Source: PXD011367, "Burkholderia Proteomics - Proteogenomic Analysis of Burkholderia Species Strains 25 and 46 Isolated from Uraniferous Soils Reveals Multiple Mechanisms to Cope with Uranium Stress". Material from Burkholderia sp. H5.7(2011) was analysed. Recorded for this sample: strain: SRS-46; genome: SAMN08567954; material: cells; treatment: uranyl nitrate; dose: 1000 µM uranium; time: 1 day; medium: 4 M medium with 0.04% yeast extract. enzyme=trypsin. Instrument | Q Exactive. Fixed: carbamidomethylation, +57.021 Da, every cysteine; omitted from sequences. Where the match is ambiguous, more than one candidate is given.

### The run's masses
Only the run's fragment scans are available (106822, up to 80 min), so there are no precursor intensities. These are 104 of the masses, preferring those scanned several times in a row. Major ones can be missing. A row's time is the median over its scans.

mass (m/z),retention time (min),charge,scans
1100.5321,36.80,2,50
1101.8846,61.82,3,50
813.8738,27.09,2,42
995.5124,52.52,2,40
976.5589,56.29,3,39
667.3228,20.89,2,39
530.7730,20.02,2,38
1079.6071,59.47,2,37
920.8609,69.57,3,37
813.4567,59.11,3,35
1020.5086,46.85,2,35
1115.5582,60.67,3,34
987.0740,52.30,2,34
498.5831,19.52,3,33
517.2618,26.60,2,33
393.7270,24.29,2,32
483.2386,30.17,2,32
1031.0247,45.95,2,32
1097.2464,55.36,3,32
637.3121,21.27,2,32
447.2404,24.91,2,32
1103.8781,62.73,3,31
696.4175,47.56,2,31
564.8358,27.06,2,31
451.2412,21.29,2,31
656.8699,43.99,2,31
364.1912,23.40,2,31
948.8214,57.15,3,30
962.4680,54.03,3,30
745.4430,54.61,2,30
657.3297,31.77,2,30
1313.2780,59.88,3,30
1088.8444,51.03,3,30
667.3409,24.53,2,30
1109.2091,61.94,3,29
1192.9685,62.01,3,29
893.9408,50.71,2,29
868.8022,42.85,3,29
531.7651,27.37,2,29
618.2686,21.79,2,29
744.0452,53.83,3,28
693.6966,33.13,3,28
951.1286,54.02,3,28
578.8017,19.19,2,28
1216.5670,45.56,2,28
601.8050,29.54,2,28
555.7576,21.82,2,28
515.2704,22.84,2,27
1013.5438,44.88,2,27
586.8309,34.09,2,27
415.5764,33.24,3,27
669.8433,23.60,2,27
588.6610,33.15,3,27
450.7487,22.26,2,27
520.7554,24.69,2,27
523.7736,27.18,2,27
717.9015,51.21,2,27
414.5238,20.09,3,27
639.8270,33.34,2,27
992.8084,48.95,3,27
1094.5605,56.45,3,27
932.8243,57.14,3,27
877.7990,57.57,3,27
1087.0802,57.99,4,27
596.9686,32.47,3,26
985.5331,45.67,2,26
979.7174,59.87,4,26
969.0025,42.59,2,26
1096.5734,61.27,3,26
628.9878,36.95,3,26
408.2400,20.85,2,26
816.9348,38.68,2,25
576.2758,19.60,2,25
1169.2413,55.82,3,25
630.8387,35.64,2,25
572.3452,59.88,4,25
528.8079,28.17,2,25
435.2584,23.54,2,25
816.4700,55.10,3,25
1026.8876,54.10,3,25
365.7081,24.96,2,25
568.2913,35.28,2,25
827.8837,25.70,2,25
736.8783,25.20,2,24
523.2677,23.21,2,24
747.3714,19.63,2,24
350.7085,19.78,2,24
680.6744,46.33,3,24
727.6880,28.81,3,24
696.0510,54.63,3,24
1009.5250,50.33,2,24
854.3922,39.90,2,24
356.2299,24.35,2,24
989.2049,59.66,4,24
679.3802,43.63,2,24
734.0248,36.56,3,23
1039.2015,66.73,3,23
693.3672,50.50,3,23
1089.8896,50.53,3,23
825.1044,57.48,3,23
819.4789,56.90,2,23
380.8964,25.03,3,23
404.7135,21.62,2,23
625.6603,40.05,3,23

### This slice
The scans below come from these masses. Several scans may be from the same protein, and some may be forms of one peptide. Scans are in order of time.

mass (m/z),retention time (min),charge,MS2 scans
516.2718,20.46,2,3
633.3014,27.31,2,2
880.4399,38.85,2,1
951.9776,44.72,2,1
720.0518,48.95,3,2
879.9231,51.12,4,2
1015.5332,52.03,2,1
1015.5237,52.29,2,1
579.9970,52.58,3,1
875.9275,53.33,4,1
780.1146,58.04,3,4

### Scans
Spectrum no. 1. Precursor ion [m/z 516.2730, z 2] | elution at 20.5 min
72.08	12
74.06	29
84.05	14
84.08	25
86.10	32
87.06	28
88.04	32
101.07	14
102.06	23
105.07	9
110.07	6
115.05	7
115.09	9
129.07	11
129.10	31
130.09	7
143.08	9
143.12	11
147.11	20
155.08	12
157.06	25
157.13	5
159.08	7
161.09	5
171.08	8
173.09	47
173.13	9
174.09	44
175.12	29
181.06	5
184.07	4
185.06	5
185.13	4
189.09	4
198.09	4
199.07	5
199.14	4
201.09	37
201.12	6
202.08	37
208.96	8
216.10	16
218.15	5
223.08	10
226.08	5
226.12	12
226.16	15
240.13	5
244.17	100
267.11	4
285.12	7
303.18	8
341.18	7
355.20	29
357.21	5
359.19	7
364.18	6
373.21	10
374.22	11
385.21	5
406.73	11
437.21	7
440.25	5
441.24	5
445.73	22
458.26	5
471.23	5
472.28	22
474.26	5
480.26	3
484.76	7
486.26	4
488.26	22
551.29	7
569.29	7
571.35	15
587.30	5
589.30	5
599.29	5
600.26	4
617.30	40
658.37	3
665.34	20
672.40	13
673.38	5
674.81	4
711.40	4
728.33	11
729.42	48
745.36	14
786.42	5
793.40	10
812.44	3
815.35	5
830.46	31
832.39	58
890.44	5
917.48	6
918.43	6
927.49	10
Ranking:
- NSTGTVVEPK	99%
Source protein: Phosphate-binding protein PstS (WK57_06290, A0AA40RBL6, Burkholderia ubonensis)
Peak assignments: 72.08 -> imm V, 74.06 -> imm T, 84.05 -> imm E-H2O, 84.08 -> imm K-NH3, 87.06 -> a1, 102.06 -> imm E, 129.10 -> y1-H2O, 130.09 -> y1-NH3, 147.11 -> y1, 174.09 -> a2, 184.07 -> b2-H2O, 185.06 -> b2-NH3, 202.08 -> b2, 226.16 -> y2-H2O, 244.17 -> y2, 285.12 -> b3-H2O, 355.20 -> y3-H2O, 357.21 -> int GTVV, 359.19 -> int TGTV, 373.21 -> y3, 406.73 -> y8-H2O++, 472.28 -> y4, 571.35 -> y5, 672.40 -> y6, 711.40 -> y7-H2O, 729.42 -> y7, 830.46 -> y8

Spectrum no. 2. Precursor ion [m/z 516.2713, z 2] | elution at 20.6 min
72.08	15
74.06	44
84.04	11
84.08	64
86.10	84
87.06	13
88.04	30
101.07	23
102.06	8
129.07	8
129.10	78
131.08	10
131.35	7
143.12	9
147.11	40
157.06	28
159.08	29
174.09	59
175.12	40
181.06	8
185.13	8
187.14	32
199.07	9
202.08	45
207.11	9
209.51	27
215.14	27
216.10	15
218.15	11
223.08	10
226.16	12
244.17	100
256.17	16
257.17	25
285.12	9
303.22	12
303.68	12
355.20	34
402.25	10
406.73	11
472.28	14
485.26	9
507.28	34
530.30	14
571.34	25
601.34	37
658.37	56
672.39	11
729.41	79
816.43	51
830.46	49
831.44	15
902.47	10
The same precursor as scan 1 and at about the same time. Shared peaks include that scan's b2, y1, y2, y4, y5, y6, y7 and y8.
Ranking:
- NSTGTVVEPK	99%
Source protein: Phosphate-binding protein PstS (WK57_06290, A0AA40RBL6, Burkholderia ubonensis)
Peak assignments: 72.08 -> imm V, 74.06 -> imm T, 84.04 -> imm E-H2O, 84.08 -> imm K-NH3, 87.06 -> a1, 102.06 -> imm E, 129.10 -> y1-H2O, 147.11 -> y1, 174.09 -> a2, 202.08 -> b2, 226.16 -> y2-H2O, 244.17 -> y2, 285.12 -> b3-H2O, 355.20 -> y3-H2O, 406.73 -> y8-H2O++, 472.28 -> y4, 571.34 -> y5, 672.39 -> y6, 729.41 -> y7, 830.46 -> y8

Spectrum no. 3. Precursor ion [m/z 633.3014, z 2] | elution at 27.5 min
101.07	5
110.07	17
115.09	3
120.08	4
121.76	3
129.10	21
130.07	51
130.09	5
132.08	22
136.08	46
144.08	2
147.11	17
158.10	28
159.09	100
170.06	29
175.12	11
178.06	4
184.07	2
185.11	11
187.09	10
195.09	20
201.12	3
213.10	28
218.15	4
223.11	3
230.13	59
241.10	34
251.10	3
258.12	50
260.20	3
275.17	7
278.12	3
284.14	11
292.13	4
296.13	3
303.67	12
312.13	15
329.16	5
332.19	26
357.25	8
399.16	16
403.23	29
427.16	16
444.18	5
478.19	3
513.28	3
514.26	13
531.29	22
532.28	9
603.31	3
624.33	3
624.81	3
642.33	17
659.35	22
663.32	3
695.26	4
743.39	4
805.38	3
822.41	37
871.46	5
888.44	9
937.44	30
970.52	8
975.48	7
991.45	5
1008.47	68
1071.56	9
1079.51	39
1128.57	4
Ranking:
- WAADYQQAGGAK	99%
Source protein: Phosphate-binding protein PstS (WK57_06290, A0AA40RBL6, Burkholderia ubonensis)
Peak assignments: 101.07 -> imm Q, 129.10 -> y1-H2O, 130.09 -> y1-NH3, 136.08 -> imm Y, 147.11 -> y1, 159.09 -> imm W, 201.12 -> y2-NH3, 218.15 -> y2, 230.13 -> a2, 258.12 -> b2, 275.17 -> y3, 292.13 -> int YQ, 329.16 -> b3, 332.19 -> y4, 403.23 -> y5, 444.18 -> b4, 478.19 -> int ADYQ, 514.26 -> y6-NH3, 531.29 -> y6, 642.33 -> y7-NH3, 659.35 -> y7, 805.38 -> y8-NH3, 822.41 -> y8, 937.44 -> y9, 991.45 -> y10-NH3, 1008.47 -> y10, 1079.51 -> y11

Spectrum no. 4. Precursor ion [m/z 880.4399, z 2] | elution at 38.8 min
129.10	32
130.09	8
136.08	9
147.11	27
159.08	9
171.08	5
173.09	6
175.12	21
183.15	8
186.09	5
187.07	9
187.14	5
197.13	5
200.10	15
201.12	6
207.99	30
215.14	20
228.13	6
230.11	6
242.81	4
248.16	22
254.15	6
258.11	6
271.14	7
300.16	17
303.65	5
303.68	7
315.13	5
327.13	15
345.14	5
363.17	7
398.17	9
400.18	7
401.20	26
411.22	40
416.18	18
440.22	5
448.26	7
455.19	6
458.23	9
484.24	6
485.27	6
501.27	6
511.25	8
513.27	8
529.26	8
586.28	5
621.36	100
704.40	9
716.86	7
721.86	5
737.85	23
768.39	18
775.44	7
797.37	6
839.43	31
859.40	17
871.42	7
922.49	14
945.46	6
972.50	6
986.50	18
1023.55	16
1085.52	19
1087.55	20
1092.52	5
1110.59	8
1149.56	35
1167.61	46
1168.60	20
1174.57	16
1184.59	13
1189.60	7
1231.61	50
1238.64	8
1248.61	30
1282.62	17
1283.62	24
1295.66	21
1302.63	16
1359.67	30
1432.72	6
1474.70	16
Ranking:
- ADITGAGSTFAM[Oxidation]PIYTK	99%
Source protein: Phosphate-binding protein PstS (WK57_06290, A0AA40RBL6, Burkholderia ubonensis)
Peak assignments: 129.10 -> y1-H2O, 130.09 -> y1-NH3, 136.08 -> imm Y, 147.11 -> y1, 159.08 -> a2, 186.09 -> int GAG, 187.07 -> b2, 187.14 -> int IT-CO, 197.13 -> int IT-H2O, 215.14 -> int IT, 230.11 -> int TGA, 248.16 -> y2, 300.16 -> b3, 401.20 -> b4, 411.22 -> y3, 440.22 -> b5-H2O, 458.23 -> b5, 501.27 -> a6, 511.25 -> b6-H2O, 529.26 -> b6, 586.28 -> b7, 621.36 -> y5, 704.40 -> y6-CH4SO, 721.86 -> y14-H2O++, 768.39 -> y6, 839.43 -> y7, 871.42 -> prec-H2O++, 986.50 -> y8, 1023.55 -> y9-CH4SO, 1087.55 -> y9, 1167.61 -> y11-CH4SO, 1174.57 -> y10, 1231.61 -> y11, 1238.64 -> y12-CH4SO, 1295.66 -> y13-CH4SO, 1302.63 -> y12, 1359.67 -> y13

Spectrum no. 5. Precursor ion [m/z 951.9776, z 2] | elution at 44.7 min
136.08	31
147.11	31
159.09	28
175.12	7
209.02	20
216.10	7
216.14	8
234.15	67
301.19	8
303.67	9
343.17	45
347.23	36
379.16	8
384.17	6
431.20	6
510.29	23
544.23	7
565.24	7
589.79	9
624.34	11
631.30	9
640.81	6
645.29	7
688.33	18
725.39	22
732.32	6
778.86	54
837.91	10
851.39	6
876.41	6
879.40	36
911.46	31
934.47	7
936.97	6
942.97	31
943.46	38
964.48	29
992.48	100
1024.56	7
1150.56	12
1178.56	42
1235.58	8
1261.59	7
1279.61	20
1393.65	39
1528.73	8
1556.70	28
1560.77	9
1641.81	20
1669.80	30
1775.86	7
Ranking:
- RADGSGTSFIWTNYLSK	99%
Source protein: Phosphate-binding protein PstS (WK57_06290, A0AA40RBL6, Burkholderia ubonensis)
Peak assignments: 136.08 -> imm Y, 147.11 -> y1, 159.09 -> imm W, 216.10 -> int TN, 216.14 -> y2-H2O, 234.15 -> y2, 343.17 -> b3, 347.23 -> y3, 379.16 -> int TNY, 431.20 -> b9-H2O++, 510.29 -> y4, 565.24 -> int WTNY, 589.79 -> b11++, 624.34 -> y5, 631.30 -> b12-H2O++, 645.29 -> b7, 688.33 -> b13-H2O++, 725.39 -> y6, 732.32 -> b8, 778.86 -> b14++, 879.40 -> b9, 911.46 -> y7, 942.97 -> prec-H2O++, 943.46 -> prec-NH3++, 964.48 -> a10, 992.48 -> b10, 1024.56 -> y8, 1150.56 -> a11, 1178.56 -> b11, 1261.59 -> b12-H2O, 1279.61 -> b12, 1393.65 -> b13, 1528.73 -> a14, 1556.70 -> b14, 1560.77 -> y14, 1641.81 -> a15, 1669.80 -> b15

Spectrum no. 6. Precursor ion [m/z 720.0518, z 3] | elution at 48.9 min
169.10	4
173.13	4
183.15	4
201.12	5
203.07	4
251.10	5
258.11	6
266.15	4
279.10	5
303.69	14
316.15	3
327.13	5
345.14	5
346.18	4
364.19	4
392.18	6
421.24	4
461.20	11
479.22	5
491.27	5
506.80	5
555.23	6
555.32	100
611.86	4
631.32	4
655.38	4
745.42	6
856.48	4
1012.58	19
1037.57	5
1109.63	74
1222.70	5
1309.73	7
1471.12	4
Ranking:
- AADSLDYISLPPAVEAEIRK	90%
Source protein: Phosphate-binding protein PstS (WK57_06290, A0AA40RBL6, Burkholderia ubonensis)
Peak assignments: 169.10 -> int PA, 173.13 -> int SL-CO, 201.12 -> int SL, 203.07 -> int DS, 251.10 -> int DY-CO, 258.11 -> b3, 266.15 -> int PPA, 279.10 -> int DY, 316.15 -> int DSL, 327.13 -> b4-H2O, 345.14 -> b4, 346.18 -> int YIS-H2O, 364.19 -> int YIS, 392.18 -> int LDY, 506.80 -> y9++, 555.23 -> b6-H2O, 555.32 -> y10++, 611.86 -> y11++, 655.38 -> y12++, 745.42 -> y6, 1012.58 -> y9, 1109.63 -> y10, 1222.70 -> y11, 1309.73 -> y12

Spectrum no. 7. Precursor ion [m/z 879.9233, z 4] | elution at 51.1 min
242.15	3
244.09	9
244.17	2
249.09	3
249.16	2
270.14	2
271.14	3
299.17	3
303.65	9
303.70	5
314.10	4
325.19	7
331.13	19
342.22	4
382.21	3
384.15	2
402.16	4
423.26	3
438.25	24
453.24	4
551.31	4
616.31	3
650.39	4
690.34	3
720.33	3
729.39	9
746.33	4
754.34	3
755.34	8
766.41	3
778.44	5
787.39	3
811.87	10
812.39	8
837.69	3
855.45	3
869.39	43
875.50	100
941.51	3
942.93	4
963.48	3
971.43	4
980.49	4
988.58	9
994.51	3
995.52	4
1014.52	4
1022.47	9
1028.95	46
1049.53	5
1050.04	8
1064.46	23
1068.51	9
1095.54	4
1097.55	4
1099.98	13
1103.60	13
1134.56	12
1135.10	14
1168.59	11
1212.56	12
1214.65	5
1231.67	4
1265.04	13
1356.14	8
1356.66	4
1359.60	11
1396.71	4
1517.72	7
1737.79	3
Ranking:
- STVEAEEAHHLM[Oxidation]SALDFGDAASQDIPGAVQYLK	99%
Source protein: a variant or close relative of Carboxymethylenebutenolidase (WT26_02685, A0A1B4PM31, Burkholderia cepacia)
Peak assignments: 244.09 -> int QD, 270.14 -> b3-H2O, 299.17 -> int AVQ, 325.19 -> int PGAV, 331.13 -> int SQD, 402.16 -> int ASQD, 423.26 -> y3, 438.25 -> y8++, 453.24 -> int PGAVQ, 551.31 -> y4, 616.31 -> int PGAVQY, 650.39 -> y5, 746.33 -> b7, 755.34 -> b14++, 778.44 -> y7, 811.87 -> b15++, 869.39 -> b16++, 875.50 -> y8, 942.93 -> b17++, 971.43 -> b18++, 988.58 -> y9, 995.52 -> y19-H2O++, 1028.95 -> b19++, 1064.46 -> b20++, 1099.98 -> b21++, 1103.60 -> y10, 1214.65 -> y11-NH3, 1231.67 -> y11, 1265.04 -> b24++, 1737.79 -> b16

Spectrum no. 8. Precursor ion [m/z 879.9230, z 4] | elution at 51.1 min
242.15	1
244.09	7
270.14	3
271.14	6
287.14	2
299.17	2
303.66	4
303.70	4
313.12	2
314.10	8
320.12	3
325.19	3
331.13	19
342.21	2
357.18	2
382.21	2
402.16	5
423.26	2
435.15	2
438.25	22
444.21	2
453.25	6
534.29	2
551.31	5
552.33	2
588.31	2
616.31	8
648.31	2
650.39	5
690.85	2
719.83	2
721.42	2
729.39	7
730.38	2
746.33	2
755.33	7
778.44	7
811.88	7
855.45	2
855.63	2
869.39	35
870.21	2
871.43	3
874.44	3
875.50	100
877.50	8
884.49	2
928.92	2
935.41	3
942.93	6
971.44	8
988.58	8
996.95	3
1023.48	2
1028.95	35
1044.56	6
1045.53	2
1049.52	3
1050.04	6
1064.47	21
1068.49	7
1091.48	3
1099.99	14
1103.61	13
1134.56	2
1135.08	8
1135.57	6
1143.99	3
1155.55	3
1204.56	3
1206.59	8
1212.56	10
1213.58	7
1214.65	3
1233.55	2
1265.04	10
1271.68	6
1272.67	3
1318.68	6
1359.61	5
Same precursor as scan 7 and at about the same time. Shared peaks include scan 7's y3, y4, y5, y7, y8, y8++, y9 and y10.
Ranking:
- STVEAEEAHHLM[Oxidation]SALDFGDAASQDIPGAVQYLK	99%
Source protein: a variant or close relative of Carboxymethylenebutenolidase (WT26_02685, A0A1B4PM31, Burkholderia cepacia)
Peak assignments: 244.09 -> int QD, 270.14 -> b3-H2O, 299.17 -> int AVQ, 313.12 -> int SQD-H2O, 320.12 -> int DFG, 325.19 -> int PGAV, 331.13 -> int SQD, 357.18 -> int QDI, 402.16 -> int ASQD, 423.26 -> y3, 435.15 -> int DFGD, 438.25 -> y8++, 444.21 -> int SQDI, 453.25 -> int PGAVQ, 534.29 -> y4-NH3, 551.31 -> y4, 616.31 -> int PGAVQY, 650.39 -> y5, 721.42 -> y6, 755.33 -> b14++, 778.44 -> y7, 811.88 -> b15++, 869.39 -> b16++, 875.50 -> y8, 942.93 -> b17++, 971.44 -> b18++, 988.58 -> y9, 1028.95 -> b19++, 1064.47 -> b20++, 1091.48 -> b10, 1099.99 -> b21++, 1103.61 -> y10, 1204.56 -> b11, 1213.58 -> y23++, 1214.65 -> y11-NH3, 1265.04 -> b24++, 1318.68 -> y12

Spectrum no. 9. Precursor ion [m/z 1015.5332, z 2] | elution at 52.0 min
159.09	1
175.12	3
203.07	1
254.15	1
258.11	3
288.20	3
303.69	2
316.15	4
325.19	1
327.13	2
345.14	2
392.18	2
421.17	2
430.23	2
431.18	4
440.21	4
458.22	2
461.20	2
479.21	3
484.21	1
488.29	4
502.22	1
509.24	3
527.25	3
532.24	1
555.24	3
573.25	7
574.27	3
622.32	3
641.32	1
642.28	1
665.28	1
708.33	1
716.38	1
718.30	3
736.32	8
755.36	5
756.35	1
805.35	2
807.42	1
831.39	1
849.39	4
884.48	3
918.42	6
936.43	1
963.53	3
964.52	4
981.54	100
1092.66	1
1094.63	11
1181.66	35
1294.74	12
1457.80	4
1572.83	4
Against scan 6, this peptide measures about 128.08 Da lighter. Recurring here: scan 6's b3 and b4. Shifted by that mass: that scan's y9 to 884.48 (y8 here), y10 to 981.54 (y9 here), y11 to 1094.63 (y10 here), y12 to 1181.66 (y11 here).
Ranking:
- AADSLDYISLPPAVEAEIR	99%
Source protein: Phosphate-binding protein PstS (WK57_06290, A0AA40RBL6, Burkholderia ubonensis)
Peak assignments: 175.12 -> y1, 203.07 -> int DS, 258.11 -> b3, 288.20 -> y2, 316.15 -> int DSL, 327.13 -> b4-H2O, 345.14 -> b4, 392.18 -> int LDY, 430.23 -> a5, 431.18 -> int DSLD, 440.21 -> b5-H2O, 458.22 -> b5, 479.21 -> int SLDY, 488.29 -> y4, 555.24 -> b6-H2O, 573.25 -> b6, 708.33 -> a7, 718.30 -> b7-H2O, 736.32 -> b7, 831.39 -> b8-H2O, 849.39 -> b8, 884.48 -> y8, 918.42 -> b9-H2O, 936.43 -> b9, 963.53 -> y9-H2O, 964.52 -> y9-NH3, 981.54 -> y9, 1094.63 -> y10, 1181.66 -> y11, 1294.74 -> y12, 1457.80 -> y13, 1572.83 -> y14

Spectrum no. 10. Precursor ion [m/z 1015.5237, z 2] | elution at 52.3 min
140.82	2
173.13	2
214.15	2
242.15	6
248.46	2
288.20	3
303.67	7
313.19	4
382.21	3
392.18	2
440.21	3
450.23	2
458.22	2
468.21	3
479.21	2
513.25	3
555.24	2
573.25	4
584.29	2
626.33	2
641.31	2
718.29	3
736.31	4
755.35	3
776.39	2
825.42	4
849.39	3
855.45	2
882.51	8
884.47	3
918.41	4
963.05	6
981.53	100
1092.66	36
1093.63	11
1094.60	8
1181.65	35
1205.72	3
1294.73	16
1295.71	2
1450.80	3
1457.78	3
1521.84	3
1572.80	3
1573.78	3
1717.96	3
The same precursor as scan 9 and at about the same time. The peaks in common include scan 9's y2, y8, y9, y10, y11, y12, y13 and y14.
Ranking:
- AADSLDYISLPPAVEAEIR	90%
Source protein: Phosphate-binding protein PstS (WK57_06290, A0AA40RBL6, Burkholderia ubonensis)
Peak assignments: 288.20 -> y2, 392.18 -> int LDY, 440.21 -> b5-H2O, 458.22 -> b5, 479.21 -> int SLDY, 555.24 -> b6-H2O, 573.25 -> b6, 718.29 -> b7-H2O, 736.31 -> b7, 849.39 -> b8, 884.47 -> y8, 918.41 -> b9-H2O, 981.53 -> y9, 1094.60 -> y10, 1181.65 -> y11, 1294.73 -> y12, 1457.78 -> y13, 1572.80 -> y14

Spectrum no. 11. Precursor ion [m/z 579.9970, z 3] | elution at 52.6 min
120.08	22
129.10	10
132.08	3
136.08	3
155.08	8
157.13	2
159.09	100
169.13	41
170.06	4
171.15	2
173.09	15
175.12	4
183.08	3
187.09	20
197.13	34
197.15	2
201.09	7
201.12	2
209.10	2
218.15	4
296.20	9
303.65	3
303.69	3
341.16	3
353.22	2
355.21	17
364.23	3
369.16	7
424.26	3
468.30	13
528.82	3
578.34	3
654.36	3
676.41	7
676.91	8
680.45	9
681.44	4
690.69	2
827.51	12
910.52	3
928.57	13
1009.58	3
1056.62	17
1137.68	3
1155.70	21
Ranking:
- EAWPVVGATFVLLHAK	99%
Source protein: Phosphate-binding protein PstS (WK57_06290, A0AA40RBL6, Burkholderia ubonensis)
Peak assignments: 120.08 -> imm F, 129.10 -> y1-H2O, 159.09 -> imm W, 169.13 -> int PV-CO, 173.09 -> a2, 183.08 -> b2-H2O, 197.13 -> int PV, 201.09 -> b2, 201.12 -> y2-NH3, 209.10 -> int HA, 218.15 -> y2, 296.20 -> int PVV, 353.22 -> int PVVG, 355.21 -> y3, 364.23 -> int LLH, 369.16 -> b3-H2O, 424.26 -> int PVVGA, 468.30 -> y4, 528.82 -> y10++, 578.34 -> y11++, 676.41 -> y13++, 680.45 -> y6, 827.51 -> y7, 928.57 -> y8, 1056.62 -> y10, 1137.68 -> y11-H2O, 1155.70 -> y11

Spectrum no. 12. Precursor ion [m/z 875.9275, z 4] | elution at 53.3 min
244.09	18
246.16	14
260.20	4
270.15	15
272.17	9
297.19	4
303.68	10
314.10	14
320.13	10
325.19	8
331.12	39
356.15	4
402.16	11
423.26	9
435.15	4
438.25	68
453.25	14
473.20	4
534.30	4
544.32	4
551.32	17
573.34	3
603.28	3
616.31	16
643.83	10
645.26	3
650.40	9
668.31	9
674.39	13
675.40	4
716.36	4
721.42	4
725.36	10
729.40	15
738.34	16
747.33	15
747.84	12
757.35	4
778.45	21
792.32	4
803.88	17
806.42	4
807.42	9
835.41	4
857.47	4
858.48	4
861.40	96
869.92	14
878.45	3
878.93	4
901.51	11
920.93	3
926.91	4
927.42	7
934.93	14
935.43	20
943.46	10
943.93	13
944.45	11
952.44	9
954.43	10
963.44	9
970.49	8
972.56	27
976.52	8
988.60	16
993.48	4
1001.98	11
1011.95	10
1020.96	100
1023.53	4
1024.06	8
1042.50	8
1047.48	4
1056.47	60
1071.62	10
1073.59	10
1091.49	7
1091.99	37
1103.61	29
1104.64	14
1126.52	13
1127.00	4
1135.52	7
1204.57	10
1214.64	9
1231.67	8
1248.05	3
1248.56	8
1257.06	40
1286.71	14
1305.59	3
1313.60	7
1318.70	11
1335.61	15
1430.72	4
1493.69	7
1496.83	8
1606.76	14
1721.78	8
Compared with scan 8, the neutral mass is about 15.98 Da lighter. Shared peaks include that scan's y4, y5, y6, y7, y8++, y9, y10 and y12. Shifted by that mass, divided by the ion's charge: that scan's b14++ to 747.33, b15++ to 803.88, b16++ to 861.40, b17++ to 934.93, b18++ to 963.44.
Ranking:
- STVEAEEAHHLMSALDFGDAASQDIPGAVQYLK	99%
Source protein: a variant or close relative of Carboxymethylenebutenolidase (WT26_02685, A0A1B4PM31, Burkholderia cepacia)
Peak assignments: 244.09 -> int QD, 260.20 -> y2, 270.15 -> b3-H2O, 320.13 -> int DFG, 325.19 -> int PGAV, 331.12 -> int SQD, 402.16 -> int ASQD, 423.26 -> y3, 435.15 -> int DFGD, 438.25 -> y8++, 453.25 -> int PGAVQ, 534.30 -> y4-NH3, 551.32 -> y4, 616.31 -> int PGAVQY, 650.40 -> y5, 668.31 -> b12++, 721.42 -> y6, 738.34 -> b14-H2O++, 747.33 -> b14++, 757.35 -> b22+++, 778.45 -> y7, 803.88 -> b15++, 858.48 -> y8-NH3, 861.40 -> b16++, 927.42 -> b27+++, 934.93 -> b17++, 935.43 -> b17++ iso1, 954.43 -> b9, 963.44 -> b18++, 988.60 -> y9, 1011.95 -> b19-H2O++, 1020.96 -> b19++, 1047.48 -> b20-H2O++, 1056.47 -> b20++, 1091.49 -> b10, 1091.99 -> b21++, 1103.61 -> y10, 1135.52 -> b22++, 1204.57 -> b11, 1214.64 -> y11-NH3, 1231.67 -> y11, 1248.05 -> b24-H2O++, 1257.06 -> b24++, 1313.60 -> b25++, 1318.70 -> y12, 1335.61 -> b12, 1493.69 -> b14, 1606.76 -> b15, 1721.78 -> b16
Another precursor seems to contribute: AHTGLLDHVQVDYYGSM[Oxidation]VPISQVANLTLVDAR (4+), giving 246.16 -> y2, 573.34 -> y5, 674.39 -> y6, 972.56 -> y9, 1071.62 -> y10, 1286.71 -> y12

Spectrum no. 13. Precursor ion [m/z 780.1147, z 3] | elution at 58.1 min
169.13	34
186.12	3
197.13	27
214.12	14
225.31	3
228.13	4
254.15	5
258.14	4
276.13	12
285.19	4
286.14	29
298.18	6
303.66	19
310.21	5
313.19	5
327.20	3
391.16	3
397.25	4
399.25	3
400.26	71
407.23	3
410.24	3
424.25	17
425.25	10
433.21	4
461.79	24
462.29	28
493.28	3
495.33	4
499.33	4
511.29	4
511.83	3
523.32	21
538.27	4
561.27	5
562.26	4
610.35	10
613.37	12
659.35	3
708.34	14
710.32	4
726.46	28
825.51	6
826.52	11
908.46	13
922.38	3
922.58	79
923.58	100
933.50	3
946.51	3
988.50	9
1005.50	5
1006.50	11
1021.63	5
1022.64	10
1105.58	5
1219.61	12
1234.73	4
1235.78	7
Ranking:
- DGLFQFPTVVGGVVPVINVPGVK	99%
Source protein: Phosphate-binding protein PstS (WK57_06290, A0AA40RBL6, Burkholderia ubonensis)
Peak assignments: 214.12 -> int VGG, 254.15 -> int VPG, 258.14 -> a3, 285.19 -> y3-H2O, 286.14 -> b3, 298.18 -> int PTV, 310.21 -> int PVI, 313.19 -> int VVGG, 327.20 -> int VIN, 400.26 -> y4, 424.25 -> int PVIN, 433.21 -> b4, 461.79 -> y9++, 462.29 -> y9++ iso1, 499.33 -> y5, 523.32 -> int PVINV, 561.27 -> b5, 613.37 -> y6, 708.34 -> b6, 726.46 -> y7, 825.51 -> y8, 922.58 -> y9, 1005.50 -> b9, 1021.63 -> y10, 1234.73 -> y13

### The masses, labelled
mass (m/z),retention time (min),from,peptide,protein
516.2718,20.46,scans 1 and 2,NSTGTVVEPK,Phosphate-binding protein PstS (A0AA40RBL6)
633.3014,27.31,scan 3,WAADYQQAGGAK,Phosphate-binding protein PstS (A0AA40RBL6)
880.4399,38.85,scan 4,ADITGAGSTFAM[Oxidation]PIYTK,Phosphate-binding protein PstS (A0AA40RBL6)
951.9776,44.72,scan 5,RADGSGTSFIWTNYLSK,Phosphate-binding protein PstS (A0AA40RBL6)
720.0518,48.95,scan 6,AADSLDYISLPPAVEAEIRK,Phosphate-binding protein PstS (A0AA40RBL6)
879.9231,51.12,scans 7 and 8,STVEAEEAHHLM[Oxidation]SALDFGDAASQDIPGAVQYLK,a variant or close relative of Carboxymethylenebutenolidase (A0A1B4PM31)
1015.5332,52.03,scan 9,AADSLDYISLPPAVEAEIR,Phosphate-binding protein PstS (A0AA40RBL6)
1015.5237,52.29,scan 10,AADSLDYISLPPAVEAEIR,Phosphate-binding protein PstS (A0AA40RBL6)
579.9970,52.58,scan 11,EAWPVVGATFVLLHAK,Phosphate-binding protein PstS (A0AA40RBL6)
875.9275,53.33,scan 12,STVEAEEAHHLMSALDFGDAASQDIPGAVQYLK,a variant or close relative of Carboxymethylenebutenolidase (A0A1B4PM31)
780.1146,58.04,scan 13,DGLFQFPTVVGGVVPVINVPGVK,Phosphate-binding protein PstS (A0AA40RBL6)

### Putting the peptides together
- Scans 1, 2, 3, 4, 5, 6, 9, 10, 11 and 13: 8 peptides of Phosphate-binding protein PstS (WK57_06290, A0AA40RBL6, Burkholderia ubonensis). These scans cover residues 23-51, 88-110, 156-172, 232-241, 269-284 and 308-327 of its 344 residues.